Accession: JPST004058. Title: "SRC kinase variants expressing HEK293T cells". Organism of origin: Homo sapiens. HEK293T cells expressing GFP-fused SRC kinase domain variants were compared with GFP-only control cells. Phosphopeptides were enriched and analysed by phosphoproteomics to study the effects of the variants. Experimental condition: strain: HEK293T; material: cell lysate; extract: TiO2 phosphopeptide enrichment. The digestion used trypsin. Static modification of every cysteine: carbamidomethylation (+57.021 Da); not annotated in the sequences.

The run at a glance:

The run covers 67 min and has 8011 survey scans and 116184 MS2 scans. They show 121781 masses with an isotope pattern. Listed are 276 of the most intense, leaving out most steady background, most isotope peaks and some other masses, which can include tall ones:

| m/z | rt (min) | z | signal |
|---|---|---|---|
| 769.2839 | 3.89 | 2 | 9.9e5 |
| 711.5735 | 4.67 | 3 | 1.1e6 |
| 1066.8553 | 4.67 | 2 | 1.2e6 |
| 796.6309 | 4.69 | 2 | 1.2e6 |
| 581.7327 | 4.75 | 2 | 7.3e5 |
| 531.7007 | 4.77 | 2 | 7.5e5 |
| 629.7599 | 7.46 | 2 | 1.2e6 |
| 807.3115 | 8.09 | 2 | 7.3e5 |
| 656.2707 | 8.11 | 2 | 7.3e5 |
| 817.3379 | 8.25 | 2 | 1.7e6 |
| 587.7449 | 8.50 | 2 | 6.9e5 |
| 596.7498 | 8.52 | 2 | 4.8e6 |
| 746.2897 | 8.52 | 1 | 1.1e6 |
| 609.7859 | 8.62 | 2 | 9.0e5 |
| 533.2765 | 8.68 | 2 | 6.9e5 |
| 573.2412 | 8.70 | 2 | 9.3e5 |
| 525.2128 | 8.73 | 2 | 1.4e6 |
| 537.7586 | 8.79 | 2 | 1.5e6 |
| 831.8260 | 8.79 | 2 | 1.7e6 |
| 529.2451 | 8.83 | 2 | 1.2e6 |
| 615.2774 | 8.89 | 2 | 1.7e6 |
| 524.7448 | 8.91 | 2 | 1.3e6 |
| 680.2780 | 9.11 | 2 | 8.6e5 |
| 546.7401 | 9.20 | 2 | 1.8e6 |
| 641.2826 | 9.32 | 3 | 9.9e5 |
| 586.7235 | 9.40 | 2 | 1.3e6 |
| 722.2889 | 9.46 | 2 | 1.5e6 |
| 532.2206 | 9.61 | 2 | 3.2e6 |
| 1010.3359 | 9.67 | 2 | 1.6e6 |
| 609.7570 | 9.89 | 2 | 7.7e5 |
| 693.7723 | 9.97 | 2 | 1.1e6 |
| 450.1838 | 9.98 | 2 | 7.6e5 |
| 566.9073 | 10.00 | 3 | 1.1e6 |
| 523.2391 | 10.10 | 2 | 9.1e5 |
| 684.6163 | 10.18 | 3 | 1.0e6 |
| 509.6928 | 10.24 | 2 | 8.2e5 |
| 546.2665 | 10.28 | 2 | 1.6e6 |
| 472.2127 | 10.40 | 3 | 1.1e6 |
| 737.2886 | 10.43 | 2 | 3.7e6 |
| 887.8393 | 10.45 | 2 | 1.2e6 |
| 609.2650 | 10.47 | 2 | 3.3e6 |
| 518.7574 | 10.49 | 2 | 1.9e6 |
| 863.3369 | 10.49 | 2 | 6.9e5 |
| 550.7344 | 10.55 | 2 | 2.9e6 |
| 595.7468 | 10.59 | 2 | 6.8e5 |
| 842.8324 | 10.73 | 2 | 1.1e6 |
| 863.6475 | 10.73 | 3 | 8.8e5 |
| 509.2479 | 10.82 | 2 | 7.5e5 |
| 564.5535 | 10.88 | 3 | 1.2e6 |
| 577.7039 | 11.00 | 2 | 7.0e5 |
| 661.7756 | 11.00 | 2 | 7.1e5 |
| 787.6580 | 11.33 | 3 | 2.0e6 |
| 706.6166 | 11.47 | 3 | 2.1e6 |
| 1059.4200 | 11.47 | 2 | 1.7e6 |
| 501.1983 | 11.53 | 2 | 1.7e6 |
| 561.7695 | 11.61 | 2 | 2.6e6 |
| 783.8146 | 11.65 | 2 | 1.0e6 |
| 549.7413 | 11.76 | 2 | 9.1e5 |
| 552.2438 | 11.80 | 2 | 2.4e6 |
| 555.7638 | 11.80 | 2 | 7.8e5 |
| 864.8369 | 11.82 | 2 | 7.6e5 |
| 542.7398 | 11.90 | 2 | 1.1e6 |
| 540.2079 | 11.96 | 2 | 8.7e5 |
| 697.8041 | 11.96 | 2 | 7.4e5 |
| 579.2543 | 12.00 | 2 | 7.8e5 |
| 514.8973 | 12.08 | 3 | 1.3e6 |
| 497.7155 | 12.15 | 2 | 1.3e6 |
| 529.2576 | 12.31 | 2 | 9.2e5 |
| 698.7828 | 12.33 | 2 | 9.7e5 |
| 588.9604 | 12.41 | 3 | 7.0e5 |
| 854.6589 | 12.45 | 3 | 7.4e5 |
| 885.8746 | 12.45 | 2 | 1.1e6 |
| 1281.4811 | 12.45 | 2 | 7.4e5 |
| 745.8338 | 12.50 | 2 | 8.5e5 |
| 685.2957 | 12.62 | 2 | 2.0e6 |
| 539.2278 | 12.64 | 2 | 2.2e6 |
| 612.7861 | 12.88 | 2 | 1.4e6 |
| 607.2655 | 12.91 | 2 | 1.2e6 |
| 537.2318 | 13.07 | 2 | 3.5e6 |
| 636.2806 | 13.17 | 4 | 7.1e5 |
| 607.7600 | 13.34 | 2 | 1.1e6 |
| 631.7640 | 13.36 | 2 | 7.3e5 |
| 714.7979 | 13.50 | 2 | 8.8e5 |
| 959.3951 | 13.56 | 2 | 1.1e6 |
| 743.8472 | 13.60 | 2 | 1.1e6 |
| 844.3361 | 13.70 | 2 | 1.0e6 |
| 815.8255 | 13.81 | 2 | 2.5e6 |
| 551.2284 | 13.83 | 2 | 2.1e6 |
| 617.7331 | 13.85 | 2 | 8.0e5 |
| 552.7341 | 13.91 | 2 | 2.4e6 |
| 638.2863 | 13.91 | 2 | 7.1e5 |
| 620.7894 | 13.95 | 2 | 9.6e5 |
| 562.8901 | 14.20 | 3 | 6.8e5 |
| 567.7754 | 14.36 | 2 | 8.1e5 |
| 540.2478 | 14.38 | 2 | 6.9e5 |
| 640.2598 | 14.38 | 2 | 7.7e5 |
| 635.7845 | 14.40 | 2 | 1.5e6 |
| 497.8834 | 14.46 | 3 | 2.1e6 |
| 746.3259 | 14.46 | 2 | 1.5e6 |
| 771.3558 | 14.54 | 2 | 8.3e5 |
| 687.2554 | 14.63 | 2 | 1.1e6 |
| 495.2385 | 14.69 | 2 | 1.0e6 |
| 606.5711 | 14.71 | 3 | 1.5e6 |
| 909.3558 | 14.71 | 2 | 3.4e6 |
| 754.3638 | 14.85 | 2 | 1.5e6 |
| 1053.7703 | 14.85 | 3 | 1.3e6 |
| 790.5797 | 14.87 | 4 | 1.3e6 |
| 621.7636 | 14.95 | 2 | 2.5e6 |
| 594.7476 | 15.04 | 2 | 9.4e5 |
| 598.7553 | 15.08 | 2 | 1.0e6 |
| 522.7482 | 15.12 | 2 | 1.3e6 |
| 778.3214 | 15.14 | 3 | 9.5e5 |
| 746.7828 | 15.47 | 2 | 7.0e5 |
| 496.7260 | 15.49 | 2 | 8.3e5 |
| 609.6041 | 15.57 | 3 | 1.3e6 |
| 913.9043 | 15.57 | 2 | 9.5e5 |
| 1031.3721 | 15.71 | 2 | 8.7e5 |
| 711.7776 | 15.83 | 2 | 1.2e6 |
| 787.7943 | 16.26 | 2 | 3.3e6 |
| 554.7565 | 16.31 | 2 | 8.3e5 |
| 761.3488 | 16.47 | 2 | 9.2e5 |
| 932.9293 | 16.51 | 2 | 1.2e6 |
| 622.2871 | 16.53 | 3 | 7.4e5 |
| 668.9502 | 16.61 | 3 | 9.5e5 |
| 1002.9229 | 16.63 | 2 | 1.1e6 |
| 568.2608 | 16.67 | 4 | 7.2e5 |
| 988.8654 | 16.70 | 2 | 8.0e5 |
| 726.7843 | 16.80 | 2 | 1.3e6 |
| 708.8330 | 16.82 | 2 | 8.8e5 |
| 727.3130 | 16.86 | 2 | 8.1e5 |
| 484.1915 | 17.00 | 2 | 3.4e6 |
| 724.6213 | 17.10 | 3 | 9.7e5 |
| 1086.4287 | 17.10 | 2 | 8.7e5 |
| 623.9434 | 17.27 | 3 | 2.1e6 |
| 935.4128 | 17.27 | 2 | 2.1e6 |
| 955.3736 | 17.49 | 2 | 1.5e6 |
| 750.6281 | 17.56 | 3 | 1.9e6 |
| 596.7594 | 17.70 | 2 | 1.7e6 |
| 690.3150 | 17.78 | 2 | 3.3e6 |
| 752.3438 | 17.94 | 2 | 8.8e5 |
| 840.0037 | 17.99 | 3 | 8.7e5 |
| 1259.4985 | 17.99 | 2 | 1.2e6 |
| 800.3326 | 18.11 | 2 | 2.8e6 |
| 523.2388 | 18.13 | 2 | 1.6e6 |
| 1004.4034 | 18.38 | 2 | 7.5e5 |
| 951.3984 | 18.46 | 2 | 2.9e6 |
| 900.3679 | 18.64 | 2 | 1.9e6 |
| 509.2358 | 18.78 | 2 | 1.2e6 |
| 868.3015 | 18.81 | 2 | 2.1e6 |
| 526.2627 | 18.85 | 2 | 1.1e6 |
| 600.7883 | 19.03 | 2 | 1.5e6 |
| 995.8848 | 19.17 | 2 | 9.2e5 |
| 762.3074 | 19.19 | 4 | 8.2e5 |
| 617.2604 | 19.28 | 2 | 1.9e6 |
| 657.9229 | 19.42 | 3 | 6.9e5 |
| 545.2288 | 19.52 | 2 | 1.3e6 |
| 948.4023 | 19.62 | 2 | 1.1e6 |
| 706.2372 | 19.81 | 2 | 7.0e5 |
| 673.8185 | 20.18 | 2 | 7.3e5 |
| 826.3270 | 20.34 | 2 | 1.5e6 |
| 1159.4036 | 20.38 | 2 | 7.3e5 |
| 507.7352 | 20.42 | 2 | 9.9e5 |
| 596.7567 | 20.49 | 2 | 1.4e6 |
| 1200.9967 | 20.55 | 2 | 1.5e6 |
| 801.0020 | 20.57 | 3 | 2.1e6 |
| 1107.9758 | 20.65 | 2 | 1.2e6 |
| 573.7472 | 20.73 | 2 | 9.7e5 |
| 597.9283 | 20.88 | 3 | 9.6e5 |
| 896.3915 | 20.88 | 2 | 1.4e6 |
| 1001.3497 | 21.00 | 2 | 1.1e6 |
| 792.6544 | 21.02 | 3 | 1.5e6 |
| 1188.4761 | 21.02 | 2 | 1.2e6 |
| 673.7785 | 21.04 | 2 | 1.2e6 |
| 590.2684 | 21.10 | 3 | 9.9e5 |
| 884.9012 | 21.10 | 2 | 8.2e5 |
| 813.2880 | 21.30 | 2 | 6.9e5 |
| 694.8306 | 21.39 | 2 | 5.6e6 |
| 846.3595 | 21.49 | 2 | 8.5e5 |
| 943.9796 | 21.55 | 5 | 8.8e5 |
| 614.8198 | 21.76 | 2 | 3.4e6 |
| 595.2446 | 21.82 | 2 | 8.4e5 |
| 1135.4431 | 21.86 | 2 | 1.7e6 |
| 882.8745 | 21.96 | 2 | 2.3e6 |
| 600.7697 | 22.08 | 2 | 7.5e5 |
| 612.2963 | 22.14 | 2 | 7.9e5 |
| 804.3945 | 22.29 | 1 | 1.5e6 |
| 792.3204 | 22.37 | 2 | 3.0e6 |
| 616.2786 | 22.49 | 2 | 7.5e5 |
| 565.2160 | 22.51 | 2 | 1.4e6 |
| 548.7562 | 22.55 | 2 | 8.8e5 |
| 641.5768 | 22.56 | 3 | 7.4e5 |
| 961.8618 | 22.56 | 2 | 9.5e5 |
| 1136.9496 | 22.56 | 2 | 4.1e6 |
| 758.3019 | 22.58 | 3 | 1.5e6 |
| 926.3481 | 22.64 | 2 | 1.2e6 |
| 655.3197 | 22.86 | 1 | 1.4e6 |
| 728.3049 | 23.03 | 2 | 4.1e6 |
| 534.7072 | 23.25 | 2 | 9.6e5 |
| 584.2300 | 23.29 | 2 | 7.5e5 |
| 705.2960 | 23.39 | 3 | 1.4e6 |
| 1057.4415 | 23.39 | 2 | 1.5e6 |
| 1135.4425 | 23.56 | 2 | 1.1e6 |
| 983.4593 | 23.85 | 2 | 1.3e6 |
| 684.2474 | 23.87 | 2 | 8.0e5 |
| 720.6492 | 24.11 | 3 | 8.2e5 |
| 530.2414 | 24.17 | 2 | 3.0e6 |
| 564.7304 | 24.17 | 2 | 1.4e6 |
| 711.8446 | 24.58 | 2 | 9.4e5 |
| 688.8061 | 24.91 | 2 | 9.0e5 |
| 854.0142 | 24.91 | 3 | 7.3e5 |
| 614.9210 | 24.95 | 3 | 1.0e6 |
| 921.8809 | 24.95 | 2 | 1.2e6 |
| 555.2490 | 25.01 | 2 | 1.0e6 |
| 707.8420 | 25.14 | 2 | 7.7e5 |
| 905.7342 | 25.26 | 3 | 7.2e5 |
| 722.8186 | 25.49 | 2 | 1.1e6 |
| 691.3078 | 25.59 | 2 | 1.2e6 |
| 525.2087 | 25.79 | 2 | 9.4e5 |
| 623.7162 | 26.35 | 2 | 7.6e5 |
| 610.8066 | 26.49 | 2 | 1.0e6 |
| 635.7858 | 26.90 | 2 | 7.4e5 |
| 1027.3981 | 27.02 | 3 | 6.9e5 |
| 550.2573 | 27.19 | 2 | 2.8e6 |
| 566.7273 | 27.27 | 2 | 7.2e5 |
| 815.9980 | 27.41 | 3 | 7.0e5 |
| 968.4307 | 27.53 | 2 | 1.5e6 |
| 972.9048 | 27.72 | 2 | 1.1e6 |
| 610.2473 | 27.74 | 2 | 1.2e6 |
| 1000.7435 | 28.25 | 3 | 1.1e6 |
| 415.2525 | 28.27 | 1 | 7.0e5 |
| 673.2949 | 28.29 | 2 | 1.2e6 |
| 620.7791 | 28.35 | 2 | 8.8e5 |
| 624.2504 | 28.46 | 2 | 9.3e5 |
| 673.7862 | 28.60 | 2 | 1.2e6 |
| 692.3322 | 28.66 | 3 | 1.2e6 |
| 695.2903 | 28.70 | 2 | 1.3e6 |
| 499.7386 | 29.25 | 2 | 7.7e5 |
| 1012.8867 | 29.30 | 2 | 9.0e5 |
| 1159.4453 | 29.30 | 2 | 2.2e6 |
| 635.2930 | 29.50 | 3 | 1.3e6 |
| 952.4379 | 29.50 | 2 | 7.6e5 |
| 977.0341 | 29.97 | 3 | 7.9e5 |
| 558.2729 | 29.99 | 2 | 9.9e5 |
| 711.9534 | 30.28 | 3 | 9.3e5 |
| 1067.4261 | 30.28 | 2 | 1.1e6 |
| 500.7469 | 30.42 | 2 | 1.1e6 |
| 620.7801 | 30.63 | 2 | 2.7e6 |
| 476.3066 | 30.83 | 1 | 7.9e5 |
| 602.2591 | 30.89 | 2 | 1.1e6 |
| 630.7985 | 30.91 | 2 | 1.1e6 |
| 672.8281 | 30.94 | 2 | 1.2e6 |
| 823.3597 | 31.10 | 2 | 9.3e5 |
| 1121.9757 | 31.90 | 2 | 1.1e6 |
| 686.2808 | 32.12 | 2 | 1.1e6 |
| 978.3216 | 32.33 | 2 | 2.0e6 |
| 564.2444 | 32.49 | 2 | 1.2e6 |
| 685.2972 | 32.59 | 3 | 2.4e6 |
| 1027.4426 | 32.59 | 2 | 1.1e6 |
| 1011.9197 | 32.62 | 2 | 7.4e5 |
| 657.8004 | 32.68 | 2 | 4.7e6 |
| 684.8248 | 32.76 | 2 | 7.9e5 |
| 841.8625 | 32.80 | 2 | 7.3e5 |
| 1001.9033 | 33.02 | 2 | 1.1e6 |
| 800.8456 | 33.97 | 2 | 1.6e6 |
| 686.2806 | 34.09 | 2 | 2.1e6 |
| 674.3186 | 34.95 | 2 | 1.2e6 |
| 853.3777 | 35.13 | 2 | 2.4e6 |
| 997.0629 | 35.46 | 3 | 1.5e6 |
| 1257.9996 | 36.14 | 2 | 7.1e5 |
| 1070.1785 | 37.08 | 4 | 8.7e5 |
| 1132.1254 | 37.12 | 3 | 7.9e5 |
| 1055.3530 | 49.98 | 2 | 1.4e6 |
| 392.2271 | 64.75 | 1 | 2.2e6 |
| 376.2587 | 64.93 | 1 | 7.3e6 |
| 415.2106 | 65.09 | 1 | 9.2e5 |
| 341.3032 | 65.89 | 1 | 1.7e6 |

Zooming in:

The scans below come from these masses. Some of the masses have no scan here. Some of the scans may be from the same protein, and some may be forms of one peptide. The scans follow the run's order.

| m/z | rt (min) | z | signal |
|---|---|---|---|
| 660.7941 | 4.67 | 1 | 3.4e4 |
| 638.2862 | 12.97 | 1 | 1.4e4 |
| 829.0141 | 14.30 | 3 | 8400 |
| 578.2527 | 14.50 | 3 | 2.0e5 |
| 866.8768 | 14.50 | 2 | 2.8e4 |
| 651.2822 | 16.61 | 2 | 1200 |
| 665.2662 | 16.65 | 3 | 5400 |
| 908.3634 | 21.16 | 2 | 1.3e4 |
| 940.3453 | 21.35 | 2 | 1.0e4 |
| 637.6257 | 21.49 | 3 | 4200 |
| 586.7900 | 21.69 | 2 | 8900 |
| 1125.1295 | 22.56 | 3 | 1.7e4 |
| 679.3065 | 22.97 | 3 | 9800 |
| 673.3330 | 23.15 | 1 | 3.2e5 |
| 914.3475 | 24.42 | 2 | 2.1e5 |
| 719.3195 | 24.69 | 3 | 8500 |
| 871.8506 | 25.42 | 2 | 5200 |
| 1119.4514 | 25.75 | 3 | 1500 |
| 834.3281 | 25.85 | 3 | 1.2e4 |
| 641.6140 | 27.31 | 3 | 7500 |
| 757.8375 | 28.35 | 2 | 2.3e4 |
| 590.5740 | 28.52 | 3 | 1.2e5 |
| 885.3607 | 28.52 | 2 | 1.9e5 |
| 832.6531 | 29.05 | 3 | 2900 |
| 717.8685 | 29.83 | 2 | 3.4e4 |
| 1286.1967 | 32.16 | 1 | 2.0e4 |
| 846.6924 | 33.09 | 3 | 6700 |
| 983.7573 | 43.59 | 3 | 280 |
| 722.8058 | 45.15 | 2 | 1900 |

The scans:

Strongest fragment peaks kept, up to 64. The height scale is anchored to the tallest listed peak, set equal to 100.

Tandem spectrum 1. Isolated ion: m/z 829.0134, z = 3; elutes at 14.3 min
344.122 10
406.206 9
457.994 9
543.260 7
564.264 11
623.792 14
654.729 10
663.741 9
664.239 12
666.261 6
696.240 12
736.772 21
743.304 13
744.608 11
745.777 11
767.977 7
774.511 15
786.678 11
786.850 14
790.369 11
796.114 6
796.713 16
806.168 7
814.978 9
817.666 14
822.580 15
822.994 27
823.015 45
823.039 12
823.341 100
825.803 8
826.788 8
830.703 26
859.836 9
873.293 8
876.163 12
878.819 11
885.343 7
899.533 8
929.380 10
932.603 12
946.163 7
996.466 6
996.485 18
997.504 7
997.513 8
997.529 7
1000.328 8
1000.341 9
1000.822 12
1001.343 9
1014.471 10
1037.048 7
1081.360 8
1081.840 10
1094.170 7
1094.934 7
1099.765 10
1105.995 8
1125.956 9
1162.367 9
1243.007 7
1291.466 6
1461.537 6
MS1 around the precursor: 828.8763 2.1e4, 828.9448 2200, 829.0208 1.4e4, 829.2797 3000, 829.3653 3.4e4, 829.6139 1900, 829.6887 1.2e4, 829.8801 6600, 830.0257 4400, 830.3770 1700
Suggested sequence: EQSS[Phospho]YHGNQQSYPQEVHGSSR (speculative); else EQSSY[Phospho]HGNQQSYPQEVHGSSR (speculative); else EQS[Phospho]SYHGNQQSYPQEVHGSSR (speculative); else EQSSYHGNQQSY[Phospho]PQEVHGSSR (speculative)
Peak annotations under the best match: 406.206 = y4, 543.260 = y5, 623.792 = y11^2, 654.729 = b11-H2O^2, 663.741 = b11^2, 664.239 = b11^2 M+1, 736.772 = b12-NH3^2, 743.304 = y19^3, 823.015 = prec-H2O^3, 823.341 = prec-NH3^3, 885.343 = b8-H3PO4, 996.485 = y9, 1243.007 = prec^2

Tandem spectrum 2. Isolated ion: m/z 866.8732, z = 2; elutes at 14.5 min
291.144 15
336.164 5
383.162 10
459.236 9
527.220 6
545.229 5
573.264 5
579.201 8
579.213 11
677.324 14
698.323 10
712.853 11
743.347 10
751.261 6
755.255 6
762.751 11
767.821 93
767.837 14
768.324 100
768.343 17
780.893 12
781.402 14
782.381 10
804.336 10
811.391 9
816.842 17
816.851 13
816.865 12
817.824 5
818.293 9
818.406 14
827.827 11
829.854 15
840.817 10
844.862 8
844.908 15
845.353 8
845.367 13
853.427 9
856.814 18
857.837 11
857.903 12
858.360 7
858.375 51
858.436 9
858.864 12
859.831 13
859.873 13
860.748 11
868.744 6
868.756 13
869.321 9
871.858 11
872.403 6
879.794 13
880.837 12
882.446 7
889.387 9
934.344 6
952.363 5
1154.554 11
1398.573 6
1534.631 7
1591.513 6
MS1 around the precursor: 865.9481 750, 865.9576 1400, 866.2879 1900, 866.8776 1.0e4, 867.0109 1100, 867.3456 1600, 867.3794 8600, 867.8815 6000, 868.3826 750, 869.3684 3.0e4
Suggested sequence: TPHY[Phospho]GSQTPLHDGSR (good)
Peak annotations: 336.164 = b3, 579.201 = b4, 767.821 = y13^2, 768.324 = y13^2 M+1, 781.402 = y7, 858.360 = prec-NH3^2, 858.864 = prec-NH3^2 M+1, 882.446 = y8, 934.344 = b8-H2O, 952.363 = b8, 1154.554 = y11, 1534.631 = y13

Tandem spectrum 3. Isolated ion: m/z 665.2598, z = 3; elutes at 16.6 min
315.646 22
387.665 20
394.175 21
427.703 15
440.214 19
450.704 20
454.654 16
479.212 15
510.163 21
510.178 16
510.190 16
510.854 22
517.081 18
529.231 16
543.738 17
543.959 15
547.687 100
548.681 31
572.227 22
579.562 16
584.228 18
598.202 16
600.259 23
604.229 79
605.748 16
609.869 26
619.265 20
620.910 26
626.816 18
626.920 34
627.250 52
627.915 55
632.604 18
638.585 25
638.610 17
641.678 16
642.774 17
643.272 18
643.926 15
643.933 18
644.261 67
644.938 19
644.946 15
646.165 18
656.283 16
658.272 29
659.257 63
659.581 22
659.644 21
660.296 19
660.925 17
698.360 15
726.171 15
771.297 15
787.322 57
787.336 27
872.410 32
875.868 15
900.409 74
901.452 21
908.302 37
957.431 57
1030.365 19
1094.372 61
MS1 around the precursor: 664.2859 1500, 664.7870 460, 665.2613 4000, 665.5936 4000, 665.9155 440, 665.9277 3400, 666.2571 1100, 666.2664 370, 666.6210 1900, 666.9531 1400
Suggested sequence: DQREEELGEY[Phospho]Y[Phospho]M[Oxidation]KK (good)
Peak annotations: 450.704 = b7^2, 454.654 = y5^2, 479.212 = b8^2, 510.178 = y6-H2O^2, 529.231 = b4, 543.738 = b9^2, 547.687 = y7^2, 572.227 = y8-CH4SO^2, 584.228 = y12^3, 604.229 = y8^2, 626.920 = y13^3, 627.250 = y13^3 M+1, 632.604 = prec-H3PO4^3, 643.926 = prec-CH4SO^3, 658.272 = b5, 659.257 = prec-H2O^3, 659.581 = prec-NH3^3, 787.322 = b6, 872.410 = a7, 900.409 = b7, 908.302 = y5, 957.431 = b8, 1030.365 = y7-CH4SO, 1094.372 = y7

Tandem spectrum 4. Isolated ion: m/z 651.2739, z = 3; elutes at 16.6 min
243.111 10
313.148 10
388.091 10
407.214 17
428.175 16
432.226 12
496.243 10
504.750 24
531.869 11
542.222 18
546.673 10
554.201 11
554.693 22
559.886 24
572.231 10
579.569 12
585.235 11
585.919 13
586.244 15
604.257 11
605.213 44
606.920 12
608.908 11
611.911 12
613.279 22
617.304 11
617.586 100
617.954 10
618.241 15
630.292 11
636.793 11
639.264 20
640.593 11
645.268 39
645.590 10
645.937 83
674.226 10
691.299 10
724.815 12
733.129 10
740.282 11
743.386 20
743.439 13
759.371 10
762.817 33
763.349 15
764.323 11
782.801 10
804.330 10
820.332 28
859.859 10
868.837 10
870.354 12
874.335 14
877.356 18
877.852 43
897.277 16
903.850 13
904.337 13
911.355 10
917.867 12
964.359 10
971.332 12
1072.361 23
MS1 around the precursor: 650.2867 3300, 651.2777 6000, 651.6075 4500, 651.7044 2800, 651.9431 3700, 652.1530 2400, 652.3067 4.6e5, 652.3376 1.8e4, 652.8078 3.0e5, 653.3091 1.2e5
Suggested sequence: TPNDGSY[Phospho]EQHISHMQK (firm)
Peak annotations: 313.148 = b3, 388.091 = int GSY[Phospho], 428.175 = b4, 496.243 = y8-NH3^2, 504.750 = y8^2, 572.231 = b6, 585.235 = y14^3, 605.213 = b10^2, 613.279 = y5-NH3, 617.586 = y15^3, 630.292 = y5, 645.268 = prec-H2O^3, 645.590 = prec-NH3^3, 743.386 = y6, 762.817 = y12^2, 820.332 = y13^2, 868.837 = y14-NH3^2, 877.356 = y14^2, 1072.361 = b9

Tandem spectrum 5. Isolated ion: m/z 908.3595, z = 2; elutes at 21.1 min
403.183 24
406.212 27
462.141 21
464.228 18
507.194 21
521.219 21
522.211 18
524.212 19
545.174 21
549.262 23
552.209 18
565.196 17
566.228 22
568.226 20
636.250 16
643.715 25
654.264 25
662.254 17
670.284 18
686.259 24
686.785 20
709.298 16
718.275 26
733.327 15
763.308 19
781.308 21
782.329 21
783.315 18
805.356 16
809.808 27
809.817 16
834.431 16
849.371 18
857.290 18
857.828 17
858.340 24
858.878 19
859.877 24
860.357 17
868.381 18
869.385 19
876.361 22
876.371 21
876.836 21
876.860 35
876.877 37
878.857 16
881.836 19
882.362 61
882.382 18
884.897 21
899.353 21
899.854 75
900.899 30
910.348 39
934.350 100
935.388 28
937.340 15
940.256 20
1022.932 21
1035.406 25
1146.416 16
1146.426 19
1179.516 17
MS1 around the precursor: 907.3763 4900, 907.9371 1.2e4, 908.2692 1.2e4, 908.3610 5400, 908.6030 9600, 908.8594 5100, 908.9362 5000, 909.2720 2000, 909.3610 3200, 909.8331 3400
Suggested sequence: TPM[Oxidation]YGSQTPMY[Phospho]GSGSR (fair); else TPM[Oxidation]YGSQTPMYGS[Phospho]GSR (speculative)
Peak annotations under the best match: 406.212 = y4, 552.209 = int PM[Oxidation]YGS, 566.228 = b5, 654.264 = y12^2, 763.308 = b7-H2O, 781.308 = b7, 857.828 = y15^2, 876.361 = prec-CH4SO^2, 876.860 = prec-CH4SO^2 M+1, 882.362 = b8, 899.353 = prec-H2O^2, 899.854 = prec-NH3^2, 934.350 = y8, 1035.406 = y9, 1146.426 = y10-NH3

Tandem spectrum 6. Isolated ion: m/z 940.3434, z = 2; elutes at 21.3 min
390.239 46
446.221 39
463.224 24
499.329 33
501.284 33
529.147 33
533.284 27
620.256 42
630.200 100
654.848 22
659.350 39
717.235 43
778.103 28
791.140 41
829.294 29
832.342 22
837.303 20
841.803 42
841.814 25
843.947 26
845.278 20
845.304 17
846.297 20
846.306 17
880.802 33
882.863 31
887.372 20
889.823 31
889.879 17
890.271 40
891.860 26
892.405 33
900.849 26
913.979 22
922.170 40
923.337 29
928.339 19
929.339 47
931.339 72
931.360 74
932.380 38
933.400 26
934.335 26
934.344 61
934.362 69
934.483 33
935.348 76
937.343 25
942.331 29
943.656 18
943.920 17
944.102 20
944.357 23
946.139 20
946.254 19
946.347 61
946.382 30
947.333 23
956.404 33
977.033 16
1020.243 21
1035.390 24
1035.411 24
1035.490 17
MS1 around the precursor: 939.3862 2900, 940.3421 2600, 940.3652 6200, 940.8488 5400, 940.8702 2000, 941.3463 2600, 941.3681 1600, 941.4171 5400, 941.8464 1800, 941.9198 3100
Suggested sequence: TPMY[Phospho]GSQTPMY[Phospho]GSGSR (good)
Peak annotations: 463.224 = y5, 630.200 = b5, 717.235 = b6, 837.303 = y7, 845.278 = b7, 880.802 = y15-H2O^2, 889.823 = y15^2, 928.339 = b8-H2O, 931.339 = prec-H2O^2, 934.344 = y8, 946.347 = b8, 1035.390 = y9

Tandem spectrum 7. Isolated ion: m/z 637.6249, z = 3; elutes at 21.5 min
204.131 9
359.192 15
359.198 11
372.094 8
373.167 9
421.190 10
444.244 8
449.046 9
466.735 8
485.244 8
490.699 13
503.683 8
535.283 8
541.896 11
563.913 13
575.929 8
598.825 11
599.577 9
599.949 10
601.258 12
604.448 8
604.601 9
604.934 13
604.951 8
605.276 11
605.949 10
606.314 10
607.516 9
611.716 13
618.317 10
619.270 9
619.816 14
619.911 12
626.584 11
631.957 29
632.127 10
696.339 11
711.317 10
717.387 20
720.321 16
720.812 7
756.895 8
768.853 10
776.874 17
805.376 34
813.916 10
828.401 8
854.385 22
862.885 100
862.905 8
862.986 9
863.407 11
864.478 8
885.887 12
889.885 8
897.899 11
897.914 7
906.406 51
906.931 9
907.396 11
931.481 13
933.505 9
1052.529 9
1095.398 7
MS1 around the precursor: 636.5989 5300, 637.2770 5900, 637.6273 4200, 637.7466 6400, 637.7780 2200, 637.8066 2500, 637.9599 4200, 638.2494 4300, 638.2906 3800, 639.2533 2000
Suggested sequence: VSDGIY[Phospho]QHVDVREEGK (firm)
Peak annotations: 204.131 = y2, 359.198 = y6^2, 372.094 = int Y[Phospho]Q, 490.699 = b8^2, 604.601 = y15^3, 604.934 = y15^3 M+1, 618.317 = y5, 631.957 = prec-NH3^3, 711.317 = y11-H2O^2, 717.387 = y6, 720.321 = y11^2, 776.874 = y12^2, 805.376 = y13^2, 854.385 = b14^2, 862.885 = y14^2, 897.899 = y15-NH3^2, 906.406 = y15^2, 931.481 = y8

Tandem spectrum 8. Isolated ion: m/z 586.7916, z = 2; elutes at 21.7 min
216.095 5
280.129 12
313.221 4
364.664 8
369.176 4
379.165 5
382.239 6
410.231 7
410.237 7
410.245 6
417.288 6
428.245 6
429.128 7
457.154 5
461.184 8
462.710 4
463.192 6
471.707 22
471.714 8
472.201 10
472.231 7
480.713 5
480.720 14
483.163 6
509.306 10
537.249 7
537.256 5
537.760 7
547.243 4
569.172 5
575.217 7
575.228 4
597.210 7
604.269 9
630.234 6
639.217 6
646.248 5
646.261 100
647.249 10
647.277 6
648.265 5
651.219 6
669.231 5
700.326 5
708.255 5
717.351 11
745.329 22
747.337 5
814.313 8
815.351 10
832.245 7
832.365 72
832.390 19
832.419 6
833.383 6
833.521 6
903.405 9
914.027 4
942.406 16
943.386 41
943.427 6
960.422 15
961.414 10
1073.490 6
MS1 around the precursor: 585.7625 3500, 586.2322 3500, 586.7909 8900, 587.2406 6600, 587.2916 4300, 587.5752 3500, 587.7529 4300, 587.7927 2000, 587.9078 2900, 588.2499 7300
Suggested sequence: VIQSVANY[Phospho]AK (firm)
Peak annotations: 313.221 = a3, 410.237 = b4-H2O, 428.245 = b4, 461.184 = y3, 471.707 = y8-H2O^2, 472.201 = y8-NH3^2, 480.713 = y8^2, 509.306 = b5-H2O, 537.256 = y9^2, 575.217 = y4, 646.261 = y5, 745.329 = y6, 832.365 = y7, 942.406 = y8-H2O, 943.386 = y8-NH3, 960.422 = y8, 1073.490 = y9

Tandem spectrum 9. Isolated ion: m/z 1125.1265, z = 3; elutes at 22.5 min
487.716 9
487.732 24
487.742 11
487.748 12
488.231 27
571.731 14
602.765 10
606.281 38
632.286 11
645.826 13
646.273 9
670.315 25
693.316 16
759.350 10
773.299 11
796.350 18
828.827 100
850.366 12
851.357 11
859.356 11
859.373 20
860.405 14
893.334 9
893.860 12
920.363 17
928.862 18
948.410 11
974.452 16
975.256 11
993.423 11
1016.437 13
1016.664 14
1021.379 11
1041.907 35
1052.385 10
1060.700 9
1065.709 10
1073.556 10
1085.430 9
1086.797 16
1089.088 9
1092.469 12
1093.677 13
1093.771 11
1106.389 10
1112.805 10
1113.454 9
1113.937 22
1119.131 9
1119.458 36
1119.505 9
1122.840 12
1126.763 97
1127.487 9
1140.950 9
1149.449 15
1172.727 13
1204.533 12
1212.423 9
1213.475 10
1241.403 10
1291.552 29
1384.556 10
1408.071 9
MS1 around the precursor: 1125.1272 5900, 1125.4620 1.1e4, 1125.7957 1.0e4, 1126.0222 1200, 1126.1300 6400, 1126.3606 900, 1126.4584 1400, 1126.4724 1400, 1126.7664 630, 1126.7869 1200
Suggested sequence: QPGSTAQYDAGAGSPEAEPTDSDS[Phospho]PPSSSADASR (fair); else QPGSTAQYDAGAGSPEAEPTDS[Phospho]DSPPSSSADASR (speculative)
Peak annotations under the best match: 487.732 = y10^2, 488.231 = y10^2 M+1, 606.281 = y6, 670.315 = b7, 693.316 = y7, 828.827 = y16^2, 859.373 = y9-H2O, 893.334 = y17^2, 920.363 = y18-NH3^2, 928.862 = y18^2, 948.410 = b9, 974.452 = y10, 1041.907 = y20^2, 1085.430 = y21^2, 1092.469 = prec-H3PO4^3, 1113.937 = y22^2, 1119.131 = prec-H2O^3, 1119.458 = prec-NH3^3, 1140.950 = y23-NH3^2, 1149.449 = y23^2, 1204.533 = b13, 1213.475 = y25^2, 1291.552 = b14, 1408.071 = y28-NH3^2

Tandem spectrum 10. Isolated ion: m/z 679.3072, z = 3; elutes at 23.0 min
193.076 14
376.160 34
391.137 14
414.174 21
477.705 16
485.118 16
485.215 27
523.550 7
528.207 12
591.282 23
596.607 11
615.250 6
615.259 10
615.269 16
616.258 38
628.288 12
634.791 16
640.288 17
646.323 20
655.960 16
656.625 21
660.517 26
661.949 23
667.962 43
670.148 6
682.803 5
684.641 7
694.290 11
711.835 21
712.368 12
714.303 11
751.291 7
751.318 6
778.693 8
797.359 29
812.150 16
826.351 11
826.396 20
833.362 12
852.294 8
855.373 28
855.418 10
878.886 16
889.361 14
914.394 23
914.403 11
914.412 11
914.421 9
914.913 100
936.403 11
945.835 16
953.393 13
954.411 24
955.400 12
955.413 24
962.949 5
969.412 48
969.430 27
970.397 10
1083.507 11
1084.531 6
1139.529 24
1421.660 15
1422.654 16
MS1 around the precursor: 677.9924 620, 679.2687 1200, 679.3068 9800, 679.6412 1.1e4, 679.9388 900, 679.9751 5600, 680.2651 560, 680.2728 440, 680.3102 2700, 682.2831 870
Suggested sequence: AHAYGDPNAGLNSQLHY[Phospho]K (firm)
Peak annotations: 376.160 = y5-NH3^2, 477.705 = b10^2, 485.215 = y7^2, 591.282 = b12^2, 615.250 = b6, 634.791 = b13^2, 640.288 = y4, 694.290 = b7-H2O, 751.318 = y5-NH3, 797.359 = y14^2, 826.351 = b8, 855.373 = y6, 878.886 = y15^2, 914.403 = y16^2, 936.403 = b10-H2O, 954.411 = b10, 955.413 = b10 M+1, 969.412 = y7, 1139.529 = y9, 1421.660 = y12, 1422.654 = y12 M+1

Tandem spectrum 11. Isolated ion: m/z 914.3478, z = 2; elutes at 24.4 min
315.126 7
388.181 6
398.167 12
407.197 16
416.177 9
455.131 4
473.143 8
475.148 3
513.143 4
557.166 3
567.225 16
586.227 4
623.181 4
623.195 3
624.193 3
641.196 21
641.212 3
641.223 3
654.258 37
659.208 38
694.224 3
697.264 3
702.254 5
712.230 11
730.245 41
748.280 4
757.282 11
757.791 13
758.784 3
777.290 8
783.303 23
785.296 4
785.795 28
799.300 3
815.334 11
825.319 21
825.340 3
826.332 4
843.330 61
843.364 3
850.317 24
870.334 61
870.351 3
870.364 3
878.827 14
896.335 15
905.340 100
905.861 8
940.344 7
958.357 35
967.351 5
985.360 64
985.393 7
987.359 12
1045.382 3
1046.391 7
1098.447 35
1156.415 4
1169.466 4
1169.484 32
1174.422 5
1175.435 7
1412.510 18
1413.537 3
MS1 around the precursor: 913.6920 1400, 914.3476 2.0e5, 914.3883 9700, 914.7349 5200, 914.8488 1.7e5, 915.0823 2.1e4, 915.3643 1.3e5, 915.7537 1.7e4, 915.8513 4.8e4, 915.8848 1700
Suggested sequence: AGEGTY[Phospho]ALDSESCMEK (firm)
Peak annotations: 315.126 = b4, 388.181 = a5, 398.167 = b5-H2O, 407.197 = y3, 416.177 = b5, 473.143 = int GTY[Phospho]A, 567.225 = y4, 641.196 = b6-H2O, 654.258 = y5, 659.208 = b6, 702.254 = a7, 712.230 = b7-H2O, 730.245 = b7, 748.280 = y12-H2O^2, 757.282 = y12^2, 757.791 = y12^2 M+1, 777.290 = y13-NH3^2, 783.303 = y6, 785.795 = y13^2, 815.334 = a8, 825.319 = b8-H2O, 843.330 = b8, 850.317 = y14^2, 870.334 = y7, 878.827 = y15^2, 905.340 = prec-H2O^2, 940.344 = b9-H2O, 958.357 = b9, 967.351 = y8-H2O, 985.360 = y8, 1045.382 = b10, 1098.447 = y9, 1156.415 = b11-H2O, 1169.484 = y10, 1174.422 = b11, 1175.435 = b11 M+1, 1412.510 = y11

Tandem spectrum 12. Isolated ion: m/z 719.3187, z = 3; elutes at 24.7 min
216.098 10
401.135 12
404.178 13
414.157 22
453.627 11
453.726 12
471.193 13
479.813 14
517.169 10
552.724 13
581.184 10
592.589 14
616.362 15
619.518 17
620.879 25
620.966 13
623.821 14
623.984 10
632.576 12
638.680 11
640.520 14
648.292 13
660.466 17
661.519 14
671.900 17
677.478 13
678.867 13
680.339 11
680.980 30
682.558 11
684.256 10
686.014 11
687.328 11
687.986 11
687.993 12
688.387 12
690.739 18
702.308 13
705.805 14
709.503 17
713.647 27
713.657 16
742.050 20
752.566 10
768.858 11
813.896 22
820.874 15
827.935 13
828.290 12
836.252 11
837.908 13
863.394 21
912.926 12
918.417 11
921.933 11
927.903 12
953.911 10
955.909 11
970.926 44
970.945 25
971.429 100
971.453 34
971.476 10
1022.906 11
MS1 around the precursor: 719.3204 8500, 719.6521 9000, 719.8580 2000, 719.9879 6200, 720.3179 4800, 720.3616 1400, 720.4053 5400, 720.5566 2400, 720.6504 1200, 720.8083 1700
Suggested sequence: SQSESSDEVTELDLS[Phospho]HGKK (tentative); else SQSESSDEVT[Phospho]ELDLSHGKK (speculative)
Peak annotations under the best match: 216.098 = b2, 414.157 = b4-H2O, 713.647 = prec-NH3^3, 813.896 = y15-H3PO4^2, 918.417 = y16-H2O^2, 921.933 = y17-H3PO4^2, 970.926 = y17^2, 971.429 = y17^2 M+1

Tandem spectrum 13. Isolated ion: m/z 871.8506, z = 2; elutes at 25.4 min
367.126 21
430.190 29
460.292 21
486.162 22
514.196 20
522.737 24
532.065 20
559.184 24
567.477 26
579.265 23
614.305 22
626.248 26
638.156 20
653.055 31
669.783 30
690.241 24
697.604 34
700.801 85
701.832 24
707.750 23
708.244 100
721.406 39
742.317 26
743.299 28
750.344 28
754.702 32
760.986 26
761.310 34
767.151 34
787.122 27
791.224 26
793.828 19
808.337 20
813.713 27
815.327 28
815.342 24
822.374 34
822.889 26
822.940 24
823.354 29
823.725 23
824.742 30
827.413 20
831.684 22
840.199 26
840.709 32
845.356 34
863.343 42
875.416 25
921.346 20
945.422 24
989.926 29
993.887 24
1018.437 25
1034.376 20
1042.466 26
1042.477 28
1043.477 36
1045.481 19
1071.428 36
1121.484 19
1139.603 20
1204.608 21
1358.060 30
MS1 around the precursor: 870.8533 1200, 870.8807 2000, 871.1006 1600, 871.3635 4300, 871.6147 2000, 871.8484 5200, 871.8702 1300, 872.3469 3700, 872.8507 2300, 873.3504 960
Suggested sequence: Y[Phospho]VDENPLY[Phospho]EERR (good)
Peak annotations: 700.801 = y10^2, 750.344 = y11^2, 863.343 = prec-NH3^2, 945.422 = y6, 1042.477 = y7

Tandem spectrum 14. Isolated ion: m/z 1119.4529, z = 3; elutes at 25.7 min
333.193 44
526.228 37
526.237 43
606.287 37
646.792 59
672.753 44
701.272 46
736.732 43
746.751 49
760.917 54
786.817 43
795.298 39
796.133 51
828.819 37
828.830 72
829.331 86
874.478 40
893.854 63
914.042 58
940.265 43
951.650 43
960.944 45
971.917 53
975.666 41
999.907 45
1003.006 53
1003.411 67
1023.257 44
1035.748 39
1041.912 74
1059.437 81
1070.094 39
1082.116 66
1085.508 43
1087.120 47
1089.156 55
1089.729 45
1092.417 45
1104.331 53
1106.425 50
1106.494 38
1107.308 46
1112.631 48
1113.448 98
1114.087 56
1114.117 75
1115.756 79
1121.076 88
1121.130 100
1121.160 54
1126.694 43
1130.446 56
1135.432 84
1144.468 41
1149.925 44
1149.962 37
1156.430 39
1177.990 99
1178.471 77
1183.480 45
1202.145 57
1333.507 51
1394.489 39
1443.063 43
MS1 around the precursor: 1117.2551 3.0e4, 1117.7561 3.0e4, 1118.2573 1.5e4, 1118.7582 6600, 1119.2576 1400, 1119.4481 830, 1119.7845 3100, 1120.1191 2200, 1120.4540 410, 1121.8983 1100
Suggested sequence: [Gln->pyro-Glu]-QPGSTAQYDAGAGSPEAEPTDSDS[Phospho]PPSSSADASR (speculative); else [Gln->pyro-Glu]-QPGSTAQY[Phospho]DAGAGSPEAEPTDSDSPPSSSADASR (speculative); else [Gln->pyro-Glu]-QPGSTAQYDAGAGSPEAEPTDSDSPPS[Phospho]SSADASR (speculative); else [Gln->pyro-Glu]-QPGSTAQYDAGAGSPEAEPTDSDSPPSS[Phospho]SADASR (speculative)
Peak annotations under the best match: 333.193 = y3, 606.287 = y6, 828.819 = y16^2, 1041.912 = y20^2, 1059.437 = b11, 1113.448 = prec-H2O^3, 1443.063 = y29-H2O^2

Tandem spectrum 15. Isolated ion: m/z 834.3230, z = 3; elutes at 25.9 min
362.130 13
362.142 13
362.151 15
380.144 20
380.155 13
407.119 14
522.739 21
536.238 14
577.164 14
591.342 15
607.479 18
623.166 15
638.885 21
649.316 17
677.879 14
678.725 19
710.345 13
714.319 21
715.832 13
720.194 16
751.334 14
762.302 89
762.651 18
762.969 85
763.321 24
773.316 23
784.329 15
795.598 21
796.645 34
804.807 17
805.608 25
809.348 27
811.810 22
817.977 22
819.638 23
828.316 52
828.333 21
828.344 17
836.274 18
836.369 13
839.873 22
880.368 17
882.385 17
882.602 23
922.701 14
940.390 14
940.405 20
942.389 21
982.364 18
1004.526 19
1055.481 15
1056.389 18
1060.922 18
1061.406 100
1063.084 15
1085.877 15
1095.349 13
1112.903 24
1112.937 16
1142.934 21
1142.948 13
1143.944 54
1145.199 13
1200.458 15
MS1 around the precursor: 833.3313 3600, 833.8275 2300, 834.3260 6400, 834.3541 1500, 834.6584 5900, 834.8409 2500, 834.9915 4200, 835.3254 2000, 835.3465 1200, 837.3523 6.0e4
Suggested sequence: DTYY[Phospho]DFDAEAADHKQEEDMK (good)
Peak annotations: 362.130 = b3-H2O, 380.144 = b3, 522.739 = y8^2, 623.166 = b4, 720.194 = b5-H2O, 751.334 = y13^2, 762.302 = y6-NH3, 828.316 = prec-H2O^3, 882.385 = y15^2, 1061.406 = y17^2, 1142.934 = y18^2

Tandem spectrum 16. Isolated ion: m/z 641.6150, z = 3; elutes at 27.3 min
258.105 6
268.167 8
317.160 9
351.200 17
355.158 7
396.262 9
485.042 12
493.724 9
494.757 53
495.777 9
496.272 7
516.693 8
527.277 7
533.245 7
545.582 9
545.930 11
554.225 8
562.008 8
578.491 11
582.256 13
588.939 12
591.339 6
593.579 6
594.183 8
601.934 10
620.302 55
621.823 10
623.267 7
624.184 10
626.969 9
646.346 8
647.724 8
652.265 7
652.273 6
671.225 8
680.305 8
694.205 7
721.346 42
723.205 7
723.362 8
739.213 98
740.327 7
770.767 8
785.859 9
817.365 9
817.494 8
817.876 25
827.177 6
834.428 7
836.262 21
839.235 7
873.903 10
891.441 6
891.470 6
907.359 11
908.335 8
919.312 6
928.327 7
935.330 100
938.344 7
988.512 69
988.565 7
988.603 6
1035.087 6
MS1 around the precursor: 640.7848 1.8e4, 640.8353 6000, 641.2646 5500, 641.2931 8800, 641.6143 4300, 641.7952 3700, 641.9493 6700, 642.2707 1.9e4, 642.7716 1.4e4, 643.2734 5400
Suggested sequence: DHY[Phospho]QDPVPGITPSSSSR (firm)
Peak annotations: 268.167 = int PGI, 351.200 = int PVPG, 494.757 = y10^2, 516.693 = b8^2, 620.302 = y6, 624.184 = b4, 652.273 = b11^2, 721.346 = y7, 739.213 = b5, 834.428 = y8, 836.262 = b6, 891.441 = y9, 935.330 = b7, 988.512 = y10

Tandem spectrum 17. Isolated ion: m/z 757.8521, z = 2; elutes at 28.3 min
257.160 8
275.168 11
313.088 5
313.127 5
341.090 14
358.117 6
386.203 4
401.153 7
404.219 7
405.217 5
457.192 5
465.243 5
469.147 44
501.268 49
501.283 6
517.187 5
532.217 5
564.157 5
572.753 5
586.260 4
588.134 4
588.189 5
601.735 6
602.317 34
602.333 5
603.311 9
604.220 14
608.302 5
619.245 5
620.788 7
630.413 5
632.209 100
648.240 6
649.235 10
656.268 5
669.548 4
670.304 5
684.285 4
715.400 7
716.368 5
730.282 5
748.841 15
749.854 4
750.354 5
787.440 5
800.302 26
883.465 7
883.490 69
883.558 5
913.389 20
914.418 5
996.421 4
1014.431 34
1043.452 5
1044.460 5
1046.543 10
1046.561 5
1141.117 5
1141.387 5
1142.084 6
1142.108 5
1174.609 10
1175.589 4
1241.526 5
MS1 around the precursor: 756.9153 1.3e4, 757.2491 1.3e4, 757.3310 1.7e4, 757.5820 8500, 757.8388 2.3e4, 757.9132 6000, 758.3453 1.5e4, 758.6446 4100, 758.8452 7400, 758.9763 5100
Suggested sequence: PY[Phospho]QYPALTPEQK (firm)
Peak annotations: 257.160 = y2-H2O, 275.168 = y2, 341.090 = b2, 386.203 = y3-H2O, 404.219 = y3, 469.147 = b3, 501.268 = y4, 602.317 = y5, 604.220 = a4, 632.209 = b4, 715.400 = y6, 748.841 = prec-H2O^2, 800.302 = b6, 883.490 = y8, 913.389 = b7, 996.421 = b8-H2O, 1014.431 = b8, 1046.543 = y9, 1174.609 = y10

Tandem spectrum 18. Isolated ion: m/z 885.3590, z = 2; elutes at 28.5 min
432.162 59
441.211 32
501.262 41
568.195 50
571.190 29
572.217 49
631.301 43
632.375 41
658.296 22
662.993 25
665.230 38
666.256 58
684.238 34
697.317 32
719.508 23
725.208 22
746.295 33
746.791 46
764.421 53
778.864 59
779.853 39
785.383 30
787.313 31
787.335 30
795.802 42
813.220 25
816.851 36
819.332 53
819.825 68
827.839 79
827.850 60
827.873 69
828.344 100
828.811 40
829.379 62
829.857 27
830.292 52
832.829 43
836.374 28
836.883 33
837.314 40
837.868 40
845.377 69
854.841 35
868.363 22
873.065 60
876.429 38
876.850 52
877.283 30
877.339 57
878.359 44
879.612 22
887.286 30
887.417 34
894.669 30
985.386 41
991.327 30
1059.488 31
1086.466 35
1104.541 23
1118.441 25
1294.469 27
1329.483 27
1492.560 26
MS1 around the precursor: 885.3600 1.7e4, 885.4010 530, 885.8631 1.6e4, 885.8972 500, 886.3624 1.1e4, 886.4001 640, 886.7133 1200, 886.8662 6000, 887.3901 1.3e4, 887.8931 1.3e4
Suggested sequence: DQREEELGEY[Phospho]YMK (good)
Peak annotations: 441.211 = y3, 684.238 = y4, 746.791 = b11^2, 787.313 = b6, 819.332 = y12-NH3^2, 827.850 = y12^2, 828.344 = y12^2 M+1, 836.374 = prec-H3PO4^2, 836.883 = prec-H3PO4^2 M+1, 876.850 = prec-NH3^2, 1086.466 = b9, 1329.483 = b10, 1492.560 = b11

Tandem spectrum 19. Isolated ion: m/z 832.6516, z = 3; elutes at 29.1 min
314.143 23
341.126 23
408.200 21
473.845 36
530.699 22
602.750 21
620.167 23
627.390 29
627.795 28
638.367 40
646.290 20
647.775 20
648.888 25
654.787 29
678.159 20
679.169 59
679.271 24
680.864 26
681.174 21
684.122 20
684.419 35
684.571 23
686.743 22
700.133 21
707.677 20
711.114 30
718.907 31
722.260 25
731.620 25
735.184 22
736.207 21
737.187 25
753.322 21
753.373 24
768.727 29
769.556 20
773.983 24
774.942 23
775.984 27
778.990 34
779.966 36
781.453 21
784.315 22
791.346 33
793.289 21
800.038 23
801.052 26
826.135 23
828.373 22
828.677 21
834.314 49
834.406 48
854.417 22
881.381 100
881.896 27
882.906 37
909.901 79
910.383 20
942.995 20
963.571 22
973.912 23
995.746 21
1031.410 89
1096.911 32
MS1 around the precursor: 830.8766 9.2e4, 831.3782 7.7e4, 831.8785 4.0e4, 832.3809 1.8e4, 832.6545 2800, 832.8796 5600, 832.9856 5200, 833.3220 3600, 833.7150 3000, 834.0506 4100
Suggested sequence: DGMMY[Phospho]GPPVGTY[Phospho]HDPSAQEAGR (good)
Peak annotations: 408.200 = y8^2, 678.159 = b5, 731.620 = y19^3, 735.184 = b6, 784.315 = y14^2, 881.381 = y16^2, 909.901 = y17^2, 1031.410 = y18^2, 1096.911 = y19^2

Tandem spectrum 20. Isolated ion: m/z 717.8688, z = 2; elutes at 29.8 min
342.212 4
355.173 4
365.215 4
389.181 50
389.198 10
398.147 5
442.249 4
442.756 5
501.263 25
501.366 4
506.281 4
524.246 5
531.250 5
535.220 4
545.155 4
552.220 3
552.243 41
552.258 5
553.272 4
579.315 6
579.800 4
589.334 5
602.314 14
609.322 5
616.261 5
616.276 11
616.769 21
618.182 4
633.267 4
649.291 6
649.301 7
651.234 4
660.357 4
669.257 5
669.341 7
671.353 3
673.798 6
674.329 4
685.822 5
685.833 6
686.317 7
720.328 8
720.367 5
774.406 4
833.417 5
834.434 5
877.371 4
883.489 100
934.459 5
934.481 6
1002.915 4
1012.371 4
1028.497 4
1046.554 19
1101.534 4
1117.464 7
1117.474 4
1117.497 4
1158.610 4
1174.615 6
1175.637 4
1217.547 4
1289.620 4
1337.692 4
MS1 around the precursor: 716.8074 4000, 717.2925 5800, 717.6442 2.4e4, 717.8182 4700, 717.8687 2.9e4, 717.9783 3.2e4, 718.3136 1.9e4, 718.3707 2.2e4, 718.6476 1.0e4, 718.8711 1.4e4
Against scan 17, this peptide measures about 79.97 Da lighter. Shared peaks include scan 17's y4, y5, y8, y9 and y10. Moved by the same mass: scan 17's b3 to 389.181, b4 to 552.243, b6 to 720.328, b7 to 833.417, b8 to 934.459.
Suggested sequence: PYQYPALTPEQK (firm)
Peak annotations: 389.181 = b3, 442.249 = y8^2, 501.263 = y4, 535.220 = b4-NH3, 552.243 = b4, 602.314 = y5, 609.322 = int PALTPE, 649.301 = b5, 669.341 = y11^2, 720.328 = b6, 833.417 = b7, 883.489 = y8, 934.459 = b8, 1046.554 = y9, 1174.615 = y10, 1337.692 = y11

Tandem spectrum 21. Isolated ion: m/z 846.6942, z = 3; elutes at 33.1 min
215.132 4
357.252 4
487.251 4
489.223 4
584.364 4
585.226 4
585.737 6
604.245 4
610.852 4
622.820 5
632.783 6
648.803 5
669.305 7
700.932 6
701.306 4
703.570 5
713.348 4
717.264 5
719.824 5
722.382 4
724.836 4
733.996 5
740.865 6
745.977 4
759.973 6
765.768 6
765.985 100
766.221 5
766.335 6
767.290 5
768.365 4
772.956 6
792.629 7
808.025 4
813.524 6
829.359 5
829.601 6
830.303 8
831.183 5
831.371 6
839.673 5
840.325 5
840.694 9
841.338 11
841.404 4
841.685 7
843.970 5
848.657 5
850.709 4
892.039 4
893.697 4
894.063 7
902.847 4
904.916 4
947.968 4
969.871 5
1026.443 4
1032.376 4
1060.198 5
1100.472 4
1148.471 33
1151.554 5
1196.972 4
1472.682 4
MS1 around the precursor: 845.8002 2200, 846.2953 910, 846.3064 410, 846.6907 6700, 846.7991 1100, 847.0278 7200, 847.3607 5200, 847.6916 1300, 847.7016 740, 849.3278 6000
Suggested sequence: EIPFNEDPNPNTHSS[Phospho]GPST[Phospho]PLK (speculative); else EIPFNEDPNPNTHS[Phospho]SGPST[Phospho]PLK (speculative); else EIPFNEDPNPNTHS[Phospho]SGPS[Phospho]TPLK (speculative); else EIPFNEDPNPNTHSS[Phospho]GPS[Phospho]TPLK (speculative)
Peak annotations under the best match: 357.252 = y3, 487.251 = b4, 585.737 = y10^2, 765.985 = y20^3, 831.371 = b15-H3PO4^2, 840.694 = prec-H2O^3, 1148.471 = y20^2

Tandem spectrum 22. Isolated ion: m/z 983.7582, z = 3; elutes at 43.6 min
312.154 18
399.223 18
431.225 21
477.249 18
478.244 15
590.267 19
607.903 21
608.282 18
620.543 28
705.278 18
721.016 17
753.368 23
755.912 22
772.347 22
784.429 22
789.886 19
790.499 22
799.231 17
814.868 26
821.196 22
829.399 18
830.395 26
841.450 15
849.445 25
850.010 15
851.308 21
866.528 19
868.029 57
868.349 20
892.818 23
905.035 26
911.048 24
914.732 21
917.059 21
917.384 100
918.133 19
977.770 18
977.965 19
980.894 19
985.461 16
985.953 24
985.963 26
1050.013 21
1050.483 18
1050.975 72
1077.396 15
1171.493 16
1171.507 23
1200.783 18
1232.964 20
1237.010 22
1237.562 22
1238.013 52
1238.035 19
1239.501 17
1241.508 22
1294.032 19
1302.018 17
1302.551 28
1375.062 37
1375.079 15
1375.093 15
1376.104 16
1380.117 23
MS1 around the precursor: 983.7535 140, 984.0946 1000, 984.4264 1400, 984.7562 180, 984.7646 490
Suggested sequence: SIFEMY[Phospho]EPSELESSHLTDQDNEIR (good)
Peak annotations: 590.267 = b5-H2O, 608.282 = b5, 772.347 = y13^2, 851.308 = b6, 868.029 = y21^3, 977.770 = prec-H2O^3, 985.461 = y17^2, 985.953 = y17^2 M+1, 985.963 = y17^2 M+1, 1077.396 = b8, 1171.493 = y19^2, 1237.010 = y20^2, 1375.062 = y22^2

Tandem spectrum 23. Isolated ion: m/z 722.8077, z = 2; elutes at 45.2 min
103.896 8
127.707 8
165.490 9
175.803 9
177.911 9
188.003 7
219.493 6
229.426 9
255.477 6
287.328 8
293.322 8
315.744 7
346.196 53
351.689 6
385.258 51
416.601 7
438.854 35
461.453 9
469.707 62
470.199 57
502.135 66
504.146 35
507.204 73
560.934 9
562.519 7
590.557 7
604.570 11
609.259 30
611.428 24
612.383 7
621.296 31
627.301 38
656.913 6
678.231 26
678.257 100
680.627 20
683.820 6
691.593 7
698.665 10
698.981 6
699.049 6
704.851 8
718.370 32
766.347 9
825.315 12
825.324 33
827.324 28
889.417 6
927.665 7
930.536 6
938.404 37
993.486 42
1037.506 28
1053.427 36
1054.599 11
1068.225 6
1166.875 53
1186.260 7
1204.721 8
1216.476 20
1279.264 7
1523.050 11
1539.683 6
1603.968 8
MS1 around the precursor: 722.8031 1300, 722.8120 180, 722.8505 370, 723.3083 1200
Suggested sequence: DLYDIFY[Phospho]SSGGK (good)
Peak annotations: 469.707 = y8^2, 507.204 = b4, 678.257 = y6, 825.315 = y7, 938.404 = y8, 1053.427 = y9, 1216.476 = y10

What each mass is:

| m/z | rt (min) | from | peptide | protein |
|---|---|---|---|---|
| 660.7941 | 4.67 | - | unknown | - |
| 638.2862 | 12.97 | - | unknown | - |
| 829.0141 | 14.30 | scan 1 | EQSS[Phospho]YHGNQQSYPQEVHGSSR (site uncertain) | TCF20 |
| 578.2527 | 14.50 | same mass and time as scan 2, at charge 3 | TPHY[Phospho]GSQTPLHDGSR | SUPT5H |
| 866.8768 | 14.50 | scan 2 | TPHY[Phospho]GSQTPLHDGSR | SUPT5H |
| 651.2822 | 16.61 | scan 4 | TPNDGSY[Phospho]EQHISHMQK | C2CD5 |
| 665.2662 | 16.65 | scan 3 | DQREEELGEY[Phospho]Y[Phospho]M[Oxidation]KK | SUPT5H |
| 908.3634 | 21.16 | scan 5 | TPM[Oxidation]YGSQTPMY[Phospho]GSGSR (site uncertain) | SUPT5H |
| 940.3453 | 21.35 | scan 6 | TPMY[Phospho]GSQTPMY[Phospho]GSGSR | SUPT5H |
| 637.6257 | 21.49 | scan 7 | VSDGIY[Phospho]QHVDVREEGK | SUPT6H |
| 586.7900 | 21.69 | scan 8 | VIQSVANY[Phospho]AK | GAK |
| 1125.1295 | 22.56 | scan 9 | QPGSTAQYDAGAGSPEAEPTDSDS[Phospho]PPSSSADASR (site uncertain) | GAK |
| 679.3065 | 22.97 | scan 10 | AHAYGDPNAGLNSQLHY[Phospho]K | TCF20 |
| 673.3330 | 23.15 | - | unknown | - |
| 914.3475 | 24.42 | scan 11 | AGEGTY[Phospho]ALDSESCMEK | PES1 |
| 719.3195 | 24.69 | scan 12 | SQSESSDEVTELDLS[Phospho]HGKK (only a guess) | C2CD5, if the peptide is right |
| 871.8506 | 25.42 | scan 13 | Y[Phospho]VDENPLY[Phospho]EERR | ZNF318 |
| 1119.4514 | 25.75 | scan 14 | [Gln->pyro-Glu]-QPGSTAQYDAGAGSPEAEPTDSDS[Phospho]PPSSSADASR (only a guess) | GAK, if the peptide is right |
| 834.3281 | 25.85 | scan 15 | DTYY[Phospho]DFDAEAADHKQEEDMK | SUPT6H |
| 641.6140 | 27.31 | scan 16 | DHY[Phospho]QDPVPGITPSSSSR | SUPT6H |
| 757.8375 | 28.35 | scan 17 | PY[Phospho]QYPALTPEQK | ALDOA |
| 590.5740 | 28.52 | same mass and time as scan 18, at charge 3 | DQREEELGEY[Phospho]YMK | SUPT5H |
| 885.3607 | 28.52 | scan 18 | DQREEELGEY[Phospho]YMK | SUPT5H |
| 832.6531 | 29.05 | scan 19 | DGMMY[Phospho]GPPVGTY[Phospho]HDPSAQEAGR | TCF20 |
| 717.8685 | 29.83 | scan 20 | PYQYPALTPEQK | ALDOA |
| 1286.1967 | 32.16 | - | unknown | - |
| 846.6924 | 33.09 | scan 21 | EIPFNEDPNPNTHSS[Phospho]GPST[Phospho]PLK (only a guess) | C2CD5, if the peptide is right |
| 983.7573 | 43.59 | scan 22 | SIFEMY[Phospho]EPSELESSHLTDQDNEIR | SUPT6H |
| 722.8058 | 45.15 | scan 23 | DLYDIFY[Phospho]SSGGK | ZNF318 |

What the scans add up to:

- Scans 1, 10 and 19: 3 peptides of Transcription factor 20 (TCF20, Q9UGU0). These scans cover residues 6-26, 1069-1086 and 1141-1162 of its 1960 residues.
- Scans 2, 3, 5, 6 and 18: 4 peptides of Transcription elongation factor SPT5 (SUPT5H, O00267). These scans cover residues 131-144, 768-783 and 799-813 of its 1087 residues.
- Scans 7, 15, 16 and 22: 4 peptides of Transcription elongation factor SPT6 (SUPT6H, Q7KZ85). These scans cover residues 267-290, 1298-1317, 1373-1388 and 1513-1529 of its 1726 residues.
- Scans 8 and 9: 2 peptides of Cyclin-G-associated kinase (GAK, O14976). These scans cover residues 396-405 and 757-790 of its 1311 residues. Scan 14 may belong here too.
- Scans 13 and 23: 2 peptides of Zinc finger protein 318 (ZNF318, Q5VUA4). These scans cover residues 1167-1178 and 1567-1578 of its 2279 residues.